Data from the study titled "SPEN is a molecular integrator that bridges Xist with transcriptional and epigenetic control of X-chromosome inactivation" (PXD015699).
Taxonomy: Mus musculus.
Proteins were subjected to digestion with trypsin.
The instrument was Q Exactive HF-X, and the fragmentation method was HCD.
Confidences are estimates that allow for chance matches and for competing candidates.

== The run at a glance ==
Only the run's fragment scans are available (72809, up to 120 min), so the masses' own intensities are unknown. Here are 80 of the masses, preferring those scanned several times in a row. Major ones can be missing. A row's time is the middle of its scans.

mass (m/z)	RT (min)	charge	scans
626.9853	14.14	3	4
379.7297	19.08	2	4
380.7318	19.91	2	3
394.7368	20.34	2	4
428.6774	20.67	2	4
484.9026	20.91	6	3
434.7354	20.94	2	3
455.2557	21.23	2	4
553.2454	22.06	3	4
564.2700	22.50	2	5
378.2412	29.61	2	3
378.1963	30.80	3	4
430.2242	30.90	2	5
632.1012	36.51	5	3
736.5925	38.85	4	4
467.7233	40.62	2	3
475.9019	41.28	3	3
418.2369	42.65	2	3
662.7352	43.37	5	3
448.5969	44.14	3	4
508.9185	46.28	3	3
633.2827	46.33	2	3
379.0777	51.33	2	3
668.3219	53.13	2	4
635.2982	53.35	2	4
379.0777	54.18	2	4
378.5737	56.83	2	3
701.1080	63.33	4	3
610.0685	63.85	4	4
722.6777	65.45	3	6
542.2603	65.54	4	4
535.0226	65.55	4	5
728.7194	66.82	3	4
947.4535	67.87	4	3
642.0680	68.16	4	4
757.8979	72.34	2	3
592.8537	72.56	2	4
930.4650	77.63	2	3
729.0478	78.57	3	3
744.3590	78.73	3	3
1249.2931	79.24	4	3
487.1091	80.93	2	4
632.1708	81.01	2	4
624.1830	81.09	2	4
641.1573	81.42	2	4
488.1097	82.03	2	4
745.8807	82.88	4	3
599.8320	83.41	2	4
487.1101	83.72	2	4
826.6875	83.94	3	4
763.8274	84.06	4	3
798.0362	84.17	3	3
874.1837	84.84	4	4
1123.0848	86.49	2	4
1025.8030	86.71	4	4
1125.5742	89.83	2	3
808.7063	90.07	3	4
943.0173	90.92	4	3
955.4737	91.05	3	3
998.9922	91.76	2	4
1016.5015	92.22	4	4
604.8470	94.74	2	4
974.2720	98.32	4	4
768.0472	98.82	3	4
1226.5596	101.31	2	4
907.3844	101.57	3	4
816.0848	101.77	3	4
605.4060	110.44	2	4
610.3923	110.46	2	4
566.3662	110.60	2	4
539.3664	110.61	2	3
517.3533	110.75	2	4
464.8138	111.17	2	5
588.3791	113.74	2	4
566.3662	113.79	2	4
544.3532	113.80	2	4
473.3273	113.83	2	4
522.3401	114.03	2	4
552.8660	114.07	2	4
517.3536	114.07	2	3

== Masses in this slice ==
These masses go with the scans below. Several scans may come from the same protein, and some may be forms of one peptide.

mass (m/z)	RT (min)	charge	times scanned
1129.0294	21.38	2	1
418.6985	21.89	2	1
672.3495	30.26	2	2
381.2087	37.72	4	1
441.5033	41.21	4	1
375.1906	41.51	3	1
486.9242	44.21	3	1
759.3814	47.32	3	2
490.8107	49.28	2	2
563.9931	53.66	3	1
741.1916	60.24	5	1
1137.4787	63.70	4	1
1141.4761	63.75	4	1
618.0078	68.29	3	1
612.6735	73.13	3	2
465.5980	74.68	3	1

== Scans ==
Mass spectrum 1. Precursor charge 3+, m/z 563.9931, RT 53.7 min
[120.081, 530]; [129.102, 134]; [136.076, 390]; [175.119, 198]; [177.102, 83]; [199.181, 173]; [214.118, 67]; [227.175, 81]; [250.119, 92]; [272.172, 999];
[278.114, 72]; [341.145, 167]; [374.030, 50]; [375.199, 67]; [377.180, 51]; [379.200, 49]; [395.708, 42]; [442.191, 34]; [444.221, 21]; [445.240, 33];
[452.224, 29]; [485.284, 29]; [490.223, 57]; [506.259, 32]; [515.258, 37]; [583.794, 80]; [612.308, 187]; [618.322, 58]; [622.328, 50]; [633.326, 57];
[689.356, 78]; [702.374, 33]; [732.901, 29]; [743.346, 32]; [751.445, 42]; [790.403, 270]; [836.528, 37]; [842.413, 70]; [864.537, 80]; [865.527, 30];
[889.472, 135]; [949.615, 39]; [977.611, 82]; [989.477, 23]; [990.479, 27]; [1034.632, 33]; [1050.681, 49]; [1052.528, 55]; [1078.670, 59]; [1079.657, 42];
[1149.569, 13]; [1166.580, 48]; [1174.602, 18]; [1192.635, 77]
Match: LLSPRPSLLTPAGDPR (0.99)
Peaks accounted for:
y1: 175.12
a2: 199.18
b2: 227.18
y2: 272.17
internal PAGD: 341.15
y4: 444.22
y5: 515.26
y6: 612.31
b7: 751.45
b8: 864.54
a9: 949.62
b9: 977.61
b10: 1078.67

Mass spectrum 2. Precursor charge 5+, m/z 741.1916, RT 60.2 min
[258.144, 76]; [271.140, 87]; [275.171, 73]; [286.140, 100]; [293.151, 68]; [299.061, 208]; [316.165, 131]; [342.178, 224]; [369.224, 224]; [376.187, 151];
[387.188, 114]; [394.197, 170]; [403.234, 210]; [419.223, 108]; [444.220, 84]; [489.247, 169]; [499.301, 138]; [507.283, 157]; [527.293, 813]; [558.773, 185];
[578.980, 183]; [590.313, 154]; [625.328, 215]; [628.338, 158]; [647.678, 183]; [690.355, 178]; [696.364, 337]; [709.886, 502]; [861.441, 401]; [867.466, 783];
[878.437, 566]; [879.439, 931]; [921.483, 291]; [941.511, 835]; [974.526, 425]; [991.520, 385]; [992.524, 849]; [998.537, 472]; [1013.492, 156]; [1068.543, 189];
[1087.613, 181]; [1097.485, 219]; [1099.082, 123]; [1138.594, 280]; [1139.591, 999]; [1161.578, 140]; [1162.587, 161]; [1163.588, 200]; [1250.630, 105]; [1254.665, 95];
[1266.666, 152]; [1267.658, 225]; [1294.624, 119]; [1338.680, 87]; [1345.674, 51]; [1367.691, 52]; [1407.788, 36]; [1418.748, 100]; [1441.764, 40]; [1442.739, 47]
Match: SRSPVPPAEKEAEKPAFFPAFPTEGPKLPTEPPR (0.60)
Peaks accounted for:
internal PAF: 316.17
y3: 369.22
internal EKE: 387.19
a5: 499.30
b5: 527.29
b12 2+: 625.33
y6: 696.36
y13 2+: 709.89
y16 2+: 867.47
b9: 921.48
b11-NH3: 1161.58
b11-NH3 13C: 1162.59
b11-NH3 13C2: 1163.59
y13: 1418.75
Probably mixed in: AAAQFLTSTWGAQK, 2+, precursor 740.38. Ions: y2 275.17, b4 342.18, b5 489.25, y6 690.36, y8 878.44, y9 991.52, y10 1138.59

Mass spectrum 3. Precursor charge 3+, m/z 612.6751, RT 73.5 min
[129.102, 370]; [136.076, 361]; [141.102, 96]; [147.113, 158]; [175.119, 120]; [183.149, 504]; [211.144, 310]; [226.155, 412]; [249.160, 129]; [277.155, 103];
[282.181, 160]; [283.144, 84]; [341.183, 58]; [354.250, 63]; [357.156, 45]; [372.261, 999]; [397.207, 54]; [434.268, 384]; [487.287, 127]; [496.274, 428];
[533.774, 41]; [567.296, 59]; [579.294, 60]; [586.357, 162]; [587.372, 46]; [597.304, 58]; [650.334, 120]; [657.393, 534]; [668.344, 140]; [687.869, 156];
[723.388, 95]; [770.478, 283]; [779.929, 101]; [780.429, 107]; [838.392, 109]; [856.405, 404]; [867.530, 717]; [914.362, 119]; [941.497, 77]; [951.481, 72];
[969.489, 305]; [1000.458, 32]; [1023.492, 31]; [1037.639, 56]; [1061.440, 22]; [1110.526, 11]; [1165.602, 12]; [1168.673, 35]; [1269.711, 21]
Match: APMGPLTMGLPLAVDPKK (0.98)
Peaks accounted for:
y1-H2O: 129.10
a2: 141.10
y1: 147.11
internal PL-CO: 183.15
internal PL: 211.14
internal PK: 226.16
internal PLA: 282.18
internal DPK: 341.18
y3-H2O: 354.25
b4: 357.16
y3: 372.26
y8 2+: 434.27
y4: 487.29
internal PLAVD: 496.27
b6: 567.30
y5: 586.36
internal PMGPLT: 597.30
b7-H2O: 650.33
y6: 657.39
b7: 668.34
y7: 770.48
b9-H2O: 838.39
b9: 856.41
y8: 867.53
a10: 941.50
b10-H2O: 951.48
b10: 969.49
y10: 1037.64
y11: 1168.67

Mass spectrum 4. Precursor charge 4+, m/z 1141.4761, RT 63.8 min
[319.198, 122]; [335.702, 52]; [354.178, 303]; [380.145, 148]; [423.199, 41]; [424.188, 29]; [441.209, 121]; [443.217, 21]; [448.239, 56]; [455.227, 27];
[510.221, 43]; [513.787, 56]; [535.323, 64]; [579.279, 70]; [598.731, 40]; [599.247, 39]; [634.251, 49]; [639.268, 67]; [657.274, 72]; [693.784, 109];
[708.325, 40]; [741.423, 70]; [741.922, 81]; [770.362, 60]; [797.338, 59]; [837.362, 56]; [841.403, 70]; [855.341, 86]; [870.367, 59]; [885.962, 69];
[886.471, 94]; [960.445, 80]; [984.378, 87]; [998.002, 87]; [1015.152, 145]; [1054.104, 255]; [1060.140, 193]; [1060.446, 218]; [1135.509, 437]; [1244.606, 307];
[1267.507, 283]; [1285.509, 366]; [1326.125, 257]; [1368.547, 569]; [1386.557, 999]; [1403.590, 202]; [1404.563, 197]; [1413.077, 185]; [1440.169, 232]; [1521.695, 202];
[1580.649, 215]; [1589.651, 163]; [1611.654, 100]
Match: SMANEANHEETATPQQSSELASM[Oxidation]EM[Oxidation]NESSRWTEEEMETAK (0.90)
Peaks accounted for:
y3: 319.20
internal PQQ: 354.18
internal PQQS: 441.21
y4: 448.24
internal TPQQ: 455.23
y5: 579.28
b11-H2O 2+: 598.73
b12-H2O 2+: 634.25
b13 2+: 693.78
y6: 708.33
b15-H2O 2+: 797.34
y7: 837.36
b8: 855.34
b16 2+: 870.37
b9: 984.38
b12-H2O: 1267.51
b12: 1285.51
b13-H2O: 1368.55
b13: 1386.56
y24-H2O 2+: 1403.59
y27-NH3 2+: 1580.65
b15: 1611.65

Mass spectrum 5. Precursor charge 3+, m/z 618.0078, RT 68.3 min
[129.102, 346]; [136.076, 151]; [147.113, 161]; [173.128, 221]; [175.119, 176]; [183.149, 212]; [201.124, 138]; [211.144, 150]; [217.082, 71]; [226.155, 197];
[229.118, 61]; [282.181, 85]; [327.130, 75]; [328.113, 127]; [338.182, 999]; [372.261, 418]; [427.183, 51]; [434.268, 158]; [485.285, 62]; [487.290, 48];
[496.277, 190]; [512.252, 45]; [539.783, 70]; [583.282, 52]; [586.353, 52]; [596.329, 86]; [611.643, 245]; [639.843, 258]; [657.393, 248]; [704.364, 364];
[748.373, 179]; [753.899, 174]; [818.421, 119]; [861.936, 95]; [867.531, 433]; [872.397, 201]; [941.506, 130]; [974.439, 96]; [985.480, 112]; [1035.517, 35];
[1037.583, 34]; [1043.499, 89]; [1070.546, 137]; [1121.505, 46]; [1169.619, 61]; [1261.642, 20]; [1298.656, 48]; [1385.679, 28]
Match: APMGPLTM[Oxidation]GLPLAVDPKK (0.45); alternatively APM[Oxidation]GPLTMGLPLAVDPKK (0.45)
The doubt is over which residue is modified.
Fragments explained for the first candidate:
y1-H2O: 129.10
y1: 147.11
internal PLA: 282.18
y3: 372.26
y8 2+: 434.27
y4: 487.29
internal PLAVD: 496.28
y5: 586.35
y6: 657.39
y8: 867.53
b9: 872.40
b10: 985.48

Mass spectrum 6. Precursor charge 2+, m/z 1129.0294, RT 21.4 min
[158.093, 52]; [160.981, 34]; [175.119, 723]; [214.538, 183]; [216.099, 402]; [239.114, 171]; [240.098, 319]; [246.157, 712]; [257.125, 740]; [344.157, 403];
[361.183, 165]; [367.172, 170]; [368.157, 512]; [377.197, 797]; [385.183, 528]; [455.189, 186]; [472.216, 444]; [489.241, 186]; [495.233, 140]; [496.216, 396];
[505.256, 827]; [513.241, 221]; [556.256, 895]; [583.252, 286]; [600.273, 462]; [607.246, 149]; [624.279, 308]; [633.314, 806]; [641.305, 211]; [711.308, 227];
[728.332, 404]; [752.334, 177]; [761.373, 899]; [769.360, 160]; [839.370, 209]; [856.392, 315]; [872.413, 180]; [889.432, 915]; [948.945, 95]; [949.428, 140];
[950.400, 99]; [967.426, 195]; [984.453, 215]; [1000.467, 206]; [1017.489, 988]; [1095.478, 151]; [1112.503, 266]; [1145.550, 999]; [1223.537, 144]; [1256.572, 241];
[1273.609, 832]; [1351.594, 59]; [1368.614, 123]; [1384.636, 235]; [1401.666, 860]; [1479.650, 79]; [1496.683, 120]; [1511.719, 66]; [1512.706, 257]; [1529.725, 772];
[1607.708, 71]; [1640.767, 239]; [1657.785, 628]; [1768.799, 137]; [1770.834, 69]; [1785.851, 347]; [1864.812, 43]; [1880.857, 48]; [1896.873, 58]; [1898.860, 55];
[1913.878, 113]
Match: SQQQQQQQQQQQQQQMAR (0.99)
Peaks accounted for:
y1-NH3: 158.09
y1: 175.12
b2: 216.10
y2: 246.16
internal QQ: 257.13
b3: 344.16
y3: 377.20
internal QQQ: 385.18
b4-NH3: 455.19
b4: 472.22
y4: 505.26
internal QQQQ: 513.24
b5-NH3: 583.25
b5: 600.27
y5: 633.31
b6-NH3: 711.31
b6: 728.33
y6: 761.37
b7-NH3: 839.37
b7: 856.39
y7-NH3: 872.41
y7: 889.43
y15-NH3 2+: 948.95
b8-NH3: 967.43
b8: 984.45
y8-NH3: 1000.47
y8: 1017.49
b9-NH3: 1095.48
b9: 1112.50
y9: 1145.55
b10-NH3: 1223.54
y10-NH3: 1256.57
y10: 1273.61
b11-NH3: 1351.59
y11-NH3: 1384.64
y11: 1401.67
b12-NH3: 1479.65
b12: 1496.68
y12-NH3: 1512.71
y12: 1529.73
b13-NH3: 1607.71
y13-NH3: 1640.77
y13: 1657.79
y14: 1785.85
b15: 1880.86
y15-NH3: 1896.87

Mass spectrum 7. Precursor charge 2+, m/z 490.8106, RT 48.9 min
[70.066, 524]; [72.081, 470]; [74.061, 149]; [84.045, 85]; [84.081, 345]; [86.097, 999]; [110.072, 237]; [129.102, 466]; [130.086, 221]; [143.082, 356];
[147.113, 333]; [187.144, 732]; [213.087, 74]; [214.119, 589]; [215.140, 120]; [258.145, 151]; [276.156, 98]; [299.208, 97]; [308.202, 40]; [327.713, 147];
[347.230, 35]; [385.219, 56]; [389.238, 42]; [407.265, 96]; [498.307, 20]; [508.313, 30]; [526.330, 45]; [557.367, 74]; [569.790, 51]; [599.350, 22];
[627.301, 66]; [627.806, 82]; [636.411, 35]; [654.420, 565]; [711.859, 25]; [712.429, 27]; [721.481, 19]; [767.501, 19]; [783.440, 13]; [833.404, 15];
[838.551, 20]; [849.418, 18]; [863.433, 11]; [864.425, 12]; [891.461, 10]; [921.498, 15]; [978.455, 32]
Match: AAAIPPIVTK (0.99)
Peaks accounted for:
imm(P): 70.07
imm(V): 72.08
imm(T): 74.06
imm(K-NH3): 84.08
imm(L/I): 86.10
y1-H2O: 129.10
y1-NH3: 130.09
b2: 143.08
y1: 147.11
b3: 214.12
y6 2+: 327.71
y3: 347.23
internal PPIV: 407.27
internal PPIVT: 508.31
y5: 557.37
y6-H2O: 636.41
y6: 654.42
y7: 767.50

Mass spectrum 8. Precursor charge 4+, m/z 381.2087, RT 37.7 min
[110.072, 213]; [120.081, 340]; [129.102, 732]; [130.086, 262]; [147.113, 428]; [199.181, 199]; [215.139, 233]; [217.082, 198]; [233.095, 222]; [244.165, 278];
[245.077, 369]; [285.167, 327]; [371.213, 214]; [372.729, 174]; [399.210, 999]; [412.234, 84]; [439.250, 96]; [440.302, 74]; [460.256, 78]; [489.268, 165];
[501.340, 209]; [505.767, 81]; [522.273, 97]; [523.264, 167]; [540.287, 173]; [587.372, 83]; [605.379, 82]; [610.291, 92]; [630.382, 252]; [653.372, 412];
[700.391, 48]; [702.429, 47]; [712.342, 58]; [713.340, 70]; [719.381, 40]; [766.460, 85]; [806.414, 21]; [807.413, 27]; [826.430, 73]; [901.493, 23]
Match: RQNLDEILQQHK (0.99)
Peaks accounted for:
imm(H): 110.07
y1-H2O: 129.10
y1-NH3: 130.09
y1: 147.11
internal DE-CO: 217.08
internal DE: 245.08
b2: 285.17
a3: 371.21
b3: 399.21
y3: 412.23
y7-H2O 2+: 439.25
y8 2+: 505.77
y4-NH3: 523.26
y4: 540.29
b5-NH3: 610.29
y5: 653.37
y6: 766.46

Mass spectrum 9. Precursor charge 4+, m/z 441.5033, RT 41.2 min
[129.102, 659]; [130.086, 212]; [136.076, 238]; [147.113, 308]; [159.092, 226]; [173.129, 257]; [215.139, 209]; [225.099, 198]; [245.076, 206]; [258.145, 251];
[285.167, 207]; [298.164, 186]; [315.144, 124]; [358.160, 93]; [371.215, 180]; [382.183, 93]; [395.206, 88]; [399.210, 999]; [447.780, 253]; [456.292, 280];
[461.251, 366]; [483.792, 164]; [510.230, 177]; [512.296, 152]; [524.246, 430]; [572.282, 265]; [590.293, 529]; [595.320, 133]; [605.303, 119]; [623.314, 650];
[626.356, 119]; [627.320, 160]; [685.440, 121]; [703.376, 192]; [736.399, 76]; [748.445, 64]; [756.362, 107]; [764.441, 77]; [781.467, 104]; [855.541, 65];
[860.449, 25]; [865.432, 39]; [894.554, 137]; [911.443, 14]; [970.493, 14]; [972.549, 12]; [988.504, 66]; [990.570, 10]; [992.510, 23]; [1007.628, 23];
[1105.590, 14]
Compared with scan 8, this peptide measures about 241.18 Da heavier. Shared peaks include scan 8's b2, b3 and y1. Moved by the same mass, divided by the ion's charge: scan 8's y4 to 781.47 (y6 here), y5 to 894.55 (y7 here), y6 to 1007.63 (y8 here), y8 2+ to 626.36 (y10 2+ here).
Match: RQNLDEILQQHKLK (0.99)
Peaks accounted for:
y1-H2O: 129.10
y1-NH3: 130.09
y1: 147.11
b2: 285.17
internal LDE: 358.16
a3: 371.22
b3-NH3: 382.18
b3: 399.21
y7 2+: 447.78
b4: 512.30
y10 2+: 626.36
b5: 627.32
b6: 756.36
y6-NH3: 764.44
y6: 781.47
y7: 894.55
y8: 1007.63

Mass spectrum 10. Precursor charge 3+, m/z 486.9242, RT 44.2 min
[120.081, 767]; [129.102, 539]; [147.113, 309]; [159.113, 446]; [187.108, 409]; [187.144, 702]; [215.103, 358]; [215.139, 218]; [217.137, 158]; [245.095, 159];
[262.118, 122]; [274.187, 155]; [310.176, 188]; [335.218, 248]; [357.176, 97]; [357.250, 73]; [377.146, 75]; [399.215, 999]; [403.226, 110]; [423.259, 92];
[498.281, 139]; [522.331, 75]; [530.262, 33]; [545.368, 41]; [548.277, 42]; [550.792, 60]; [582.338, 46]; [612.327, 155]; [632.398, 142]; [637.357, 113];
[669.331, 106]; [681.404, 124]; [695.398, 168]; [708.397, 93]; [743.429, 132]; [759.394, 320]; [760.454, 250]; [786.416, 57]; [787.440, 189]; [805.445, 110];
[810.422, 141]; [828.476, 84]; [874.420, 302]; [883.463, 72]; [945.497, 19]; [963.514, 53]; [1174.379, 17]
Match: GSITHGTPADVLYK (0.99)
Peaks accounted for:
y1-H2O: 129.10
y1: 147.11
y2: 310.18
y7 2+: 403.23
y3: 423.26
y4: 522.33
y10 2+: 550.79
y5: 637.36
y6: 708.40
y7-H2O: 787.44
y7: 805.45
y9-H2O: 945.50
y9: 963.51

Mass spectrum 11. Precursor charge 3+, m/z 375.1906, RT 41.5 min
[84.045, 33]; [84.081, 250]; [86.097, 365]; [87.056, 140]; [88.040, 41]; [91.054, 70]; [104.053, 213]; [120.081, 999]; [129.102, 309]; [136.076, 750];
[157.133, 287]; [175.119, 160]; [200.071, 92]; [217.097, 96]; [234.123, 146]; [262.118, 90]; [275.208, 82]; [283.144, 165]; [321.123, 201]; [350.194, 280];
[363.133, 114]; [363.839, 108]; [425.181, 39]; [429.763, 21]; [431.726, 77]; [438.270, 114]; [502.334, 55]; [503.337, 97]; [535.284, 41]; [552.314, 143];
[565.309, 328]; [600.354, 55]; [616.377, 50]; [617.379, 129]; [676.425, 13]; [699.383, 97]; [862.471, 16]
Match: NFYFNYKK (0.99)
Peaks accounted for:
imm(K-NH3): 84.08
a1: 87.06
imm(F): 120.08
y1-H2O: 129.10
imm(Y): 136.08
a2: 234.12
b2: 262.12
y2: 275.21
y5 2+: 350.19
b3: 425.18
y6 2+: 431.73
y3: 438.27
y4-NH3: 535.28
y4: 552.31
y5: 699.38

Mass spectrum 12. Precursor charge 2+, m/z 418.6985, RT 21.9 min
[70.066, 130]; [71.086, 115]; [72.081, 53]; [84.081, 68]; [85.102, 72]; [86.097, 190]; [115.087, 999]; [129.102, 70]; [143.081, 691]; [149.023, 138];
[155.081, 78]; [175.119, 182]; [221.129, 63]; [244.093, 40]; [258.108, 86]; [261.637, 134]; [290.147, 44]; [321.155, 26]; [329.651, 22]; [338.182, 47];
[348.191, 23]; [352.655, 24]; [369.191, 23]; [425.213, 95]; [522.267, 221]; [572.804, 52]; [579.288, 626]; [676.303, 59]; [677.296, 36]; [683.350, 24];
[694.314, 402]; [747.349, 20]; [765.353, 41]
Match: AADGPSYR (0.99)
Peaks accounted for:
imm(P): 70.07
a2: 115.09
b2: 143.08
internal GP: 155.08
y1: 175.12
internal ADG: 244.09
b3: 258.11
y4 2+: 261.64
y5 2+: 290.15
y2-NH3: 321.16
y2: 338.18
y3: 425.21
y4: 522.27
y5: 579.29
y6-H2O: 676.30
y6: 694.31
y7-H2O: 747.35
y7: 765.35

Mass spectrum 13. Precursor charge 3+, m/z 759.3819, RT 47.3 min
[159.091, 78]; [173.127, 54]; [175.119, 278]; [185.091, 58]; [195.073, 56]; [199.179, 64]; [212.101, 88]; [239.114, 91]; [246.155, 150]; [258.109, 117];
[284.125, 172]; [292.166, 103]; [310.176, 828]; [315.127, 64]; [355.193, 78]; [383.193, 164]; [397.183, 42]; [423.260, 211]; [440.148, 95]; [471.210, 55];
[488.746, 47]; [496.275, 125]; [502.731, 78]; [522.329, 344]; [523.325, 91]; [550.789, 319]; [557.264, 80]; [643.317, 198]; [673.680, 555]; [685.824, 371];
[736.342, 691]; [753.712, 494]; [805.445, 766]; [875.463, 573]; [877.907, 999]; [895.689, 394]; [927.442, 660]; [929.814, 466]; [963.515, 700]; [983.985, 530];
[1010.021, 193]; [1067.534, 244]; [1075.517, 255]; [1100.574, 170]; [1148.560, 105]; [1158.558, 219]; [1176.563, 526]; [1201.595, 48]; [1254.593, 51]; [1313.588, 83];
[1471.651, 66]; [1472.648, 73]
Compared with scan 10, the neutral mass is about 817.37 Da heavier. Shared peaks include that scan's y2, y3, y4, y7, y9 and y10 2+.
Match: AADGPSYRGSITHGTPADVLYK (0.99)
Peaks accounted for:
internal PS: 185.09
internal TH: 239.11
b3: 258.11
internal PAD: 284.13
y2-H2O: 292.17
y2: 310.18
b4: 315.13
internal PADV: 383.19
internal THGT: 397.18
y3: 423.26
internal PADVL: 496.28
y4: 522.33
y10 2+: 550.79
y19 3+: 673.68
b14 2+: 685.82
prec-NH3 3+: 753.71
y7: 805.45
b18 2+: 877.91
b19 2+: 927.44
y9: 963.52
b20 2+: 983.99
y19 2+: 1010.02
y20 2+: 1067.53
b11: 1075.52
y10: 1100.57
b12-H2O: 1158.56
b12: 1176.56

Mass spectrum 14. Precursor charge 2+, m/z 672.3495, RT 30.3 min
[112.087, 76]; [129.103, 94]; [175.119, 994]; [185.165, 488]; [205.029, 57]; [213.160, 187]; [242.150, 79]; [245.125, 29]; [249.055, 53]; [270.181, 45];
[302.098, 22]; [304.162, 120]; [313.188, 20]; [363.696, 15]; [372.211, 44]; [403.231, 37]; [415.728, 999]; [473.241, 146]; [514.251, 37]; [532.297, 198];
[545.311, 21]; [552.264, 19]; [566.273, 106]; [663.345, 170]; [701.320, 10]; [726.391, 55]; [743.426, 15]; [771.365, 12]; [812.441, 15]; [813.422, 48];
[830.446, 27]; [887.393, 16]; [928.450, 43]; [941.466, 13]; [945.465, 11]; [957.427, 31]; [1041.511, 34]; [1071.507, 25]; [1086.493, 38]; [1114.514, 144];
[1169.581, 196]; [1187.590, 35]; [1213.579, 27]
Match: IVGEDSPSRLDR (0.99)
Peaks accounted for:
imm(R-NH3): 112.09
y1: 175.12
a2: 185.17
b2: 213.16
b3: 270.18
internal GED: 302.10
y6-NH3 2+: 363.70
y6 2+: 372.21
y3: 403.23
y7 2+: 415.73
y8 2+: 473.24
b5: 514.25
y10 2+: 566.27
prec-H2O 2+: 663.35
y6-NH3: 726.39
y7-H2O: 812.44
y7-NH3: 813.42
y7: 830.45
y8-NH3: 928.45
b9: 941.47
y10-NH3: 1114.51
b11: 1169.58
y11-NH3: 1213.58

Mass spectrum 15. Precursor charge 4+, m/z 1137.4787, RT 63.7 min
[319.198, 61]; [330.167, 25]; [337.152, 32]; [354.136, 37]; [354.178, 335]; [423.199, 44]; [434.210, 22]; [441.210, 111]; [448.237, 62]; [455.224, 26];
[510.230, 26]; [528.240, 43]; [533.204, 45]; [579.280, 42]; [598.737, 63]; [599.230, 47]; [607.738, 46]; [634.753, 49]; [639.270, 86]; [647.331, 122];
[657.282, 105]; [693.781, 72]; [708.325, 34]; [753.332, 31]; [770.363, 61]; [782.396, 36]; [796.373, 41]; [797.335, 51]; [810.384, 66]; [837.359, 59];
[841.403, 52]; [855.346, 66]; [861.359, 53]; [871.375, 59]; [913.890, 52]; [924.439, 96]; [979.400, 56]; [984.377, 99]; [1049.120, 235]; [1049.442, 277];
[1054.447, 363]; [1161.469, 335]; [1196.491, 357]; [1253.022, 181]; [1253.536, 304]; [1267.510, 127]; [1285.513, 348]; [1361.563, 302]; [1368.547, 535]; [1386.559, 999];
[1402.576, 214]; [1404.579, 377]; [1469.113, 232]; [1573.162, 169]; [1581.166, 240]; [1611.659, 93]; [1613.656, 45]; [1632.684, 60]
Compared with scan 4, the neutral mass is about 15.99 Da lighter. Shared peaks include that scan's b13, b13 2+, b15, y3, y4, y5, y6 and y7.
Match: SMANEANHEETATPQQSSELASM[Oxidation]EMNESSRWTEEEMETAK (0.65); alternatively SMANEANHEETATPQQSSELASMEM[Oxidation]NESSRWTEEEMETAK (0.25)
The doubt is over which residue is modified.
Fragments explained for the first candidate:
y3: 319.20
internal SEL: 330.17
internal PQQ: 354.18
internal PQQS: 441.21
y4: 448.24
internal TPQQ: 455.22
internal PQQSS: 528.24
b5: 533.20
y5: 579.28
b11-H2O 2+: 598.74
b11-NH3 2+: 599.23
b11 2+: 607.74
b12-NH3 2+: 634.75
internal PQQSSE: 657.28
b13 2+: 693.78
y6: 708.33
b15-H2O 2+: 797.34
y7: 837.36
b8: 855.35
b16-H2O 2+: 861.36
b17 2+: 913.89
y16 2+: 979.40
b9: 984.38
y9-H2O: 1049.44
y27 3+: 1054.45
y20 2+: 1196.49
y21 2+: 1253.02
y10: 1253.54
b12-H2O: 1267.51
b12: 1285.51
b13-H2O: 1368.55
b13: 1386.56
y24 2+: 1404.58
y27 2+: 1581.17
b15: 1611.66

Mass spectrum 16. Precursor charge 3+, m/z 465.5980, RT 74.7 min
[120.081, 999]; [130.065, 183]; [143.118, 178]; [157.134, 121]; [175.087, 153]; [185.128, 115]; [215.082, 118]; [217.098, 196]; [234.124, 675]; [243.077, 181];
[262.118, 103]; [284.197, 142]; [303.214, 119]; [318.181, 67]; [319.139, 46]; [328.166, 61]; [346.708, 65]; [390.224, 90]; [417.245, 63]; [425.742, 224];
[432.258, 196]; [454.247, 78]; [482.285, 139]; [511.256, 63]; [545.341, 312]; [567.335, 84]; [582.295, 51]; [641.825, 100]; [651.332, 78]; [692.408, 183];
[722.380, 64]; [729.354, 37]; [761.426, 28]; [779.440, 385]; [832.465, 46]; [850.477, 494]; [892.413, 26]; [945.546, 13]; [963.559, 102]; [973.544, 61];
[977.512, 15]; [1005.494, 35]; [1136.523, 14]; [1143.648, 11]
Match: NFGLIASFLERK (0.99)
Peaks accounted for:
imm(F): 120.08
internal IA-CO: 157.13
internal IA: 185.13
a2: 234.12
b2: 262.12
internal GLI: 284.20
y2: 303.21
internal FGL: 318.18
b3: 319.14
y5 2+: 346.71
y6 2+: 390.22
y7 2+: 425.74
y3: 432.26
y8 2+: 482.29
y4: 545.34
y10 2+: 567.34
y5: 692.41
y6-H2O: 761.43
y6: 779.44
y7-H2O: 832.47
y7: 850.48
y8-H2O: 945.55
y8: 963.56

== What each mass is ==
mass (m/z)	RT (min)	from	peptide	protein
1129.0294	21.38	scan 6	SQQQQQQQQQQQQQQMAR	Ncor2
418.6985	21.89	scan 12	AADGPSYR	Ncor2
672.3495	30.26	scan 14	IVGEDSPSRLDR	Ncor2
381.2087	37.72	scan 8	RQNLDEILQQHK	Ncor2
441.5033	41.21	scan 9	RQNLDEILQQHKLK	Ncor2
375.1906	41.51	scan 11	NFYFNYKK	Ncor2
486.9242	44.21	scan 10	GSITHGTPADVLYK	Ncor2
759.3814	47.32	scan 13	AADGPSYRGSITHGTPADVLYK	Ncor2
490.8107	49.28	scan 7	AAAIPPIVTK	Ncor2
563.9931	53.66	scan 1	LLSPRPSLLTPAGDPR	Ncor2
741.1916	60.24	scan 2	SRSPVPPAEKEAEKPAFFPAFPTEGPKLPTEPPR (uncertain)	Ncor2, if the peptide is right
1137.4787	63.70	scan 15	SMANEANHEETATPQQSSELASM[Oxidation]EMNESSRWTEEEMETAK (site uncertain)	Ncor2
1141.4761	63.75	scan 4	SMANEANHEETATPQQSSELASM[Oxidation]EM[Oxidation]NESSRWTEEEMETAK	Ncor2
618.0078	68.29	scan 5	APMGPLTM[Oxidation]GLPLAVDPKK (site uncertain)	Ncor2
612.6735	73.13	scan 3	APMGPLTMGLPLAVDPKK	Ncor2
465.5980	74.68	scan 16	NFGLIASFLERK	Ncor2

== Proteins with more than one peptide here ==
- Scans 1, 3, 4, 5, 6, 7, 8, 9, 10, 11, 12, 13, 14, 15 and 16: 13 peptides of Nuclear receptor corepressor 2 (Ncor2, Q9WU42). These scans cover residues 450-461, 493-510, 581-620, 647-668, 936-951, 969-978, 1149-1166, 1188-1209 and 1215-1226 of its 2472 residues. Scan 2 may belong here too.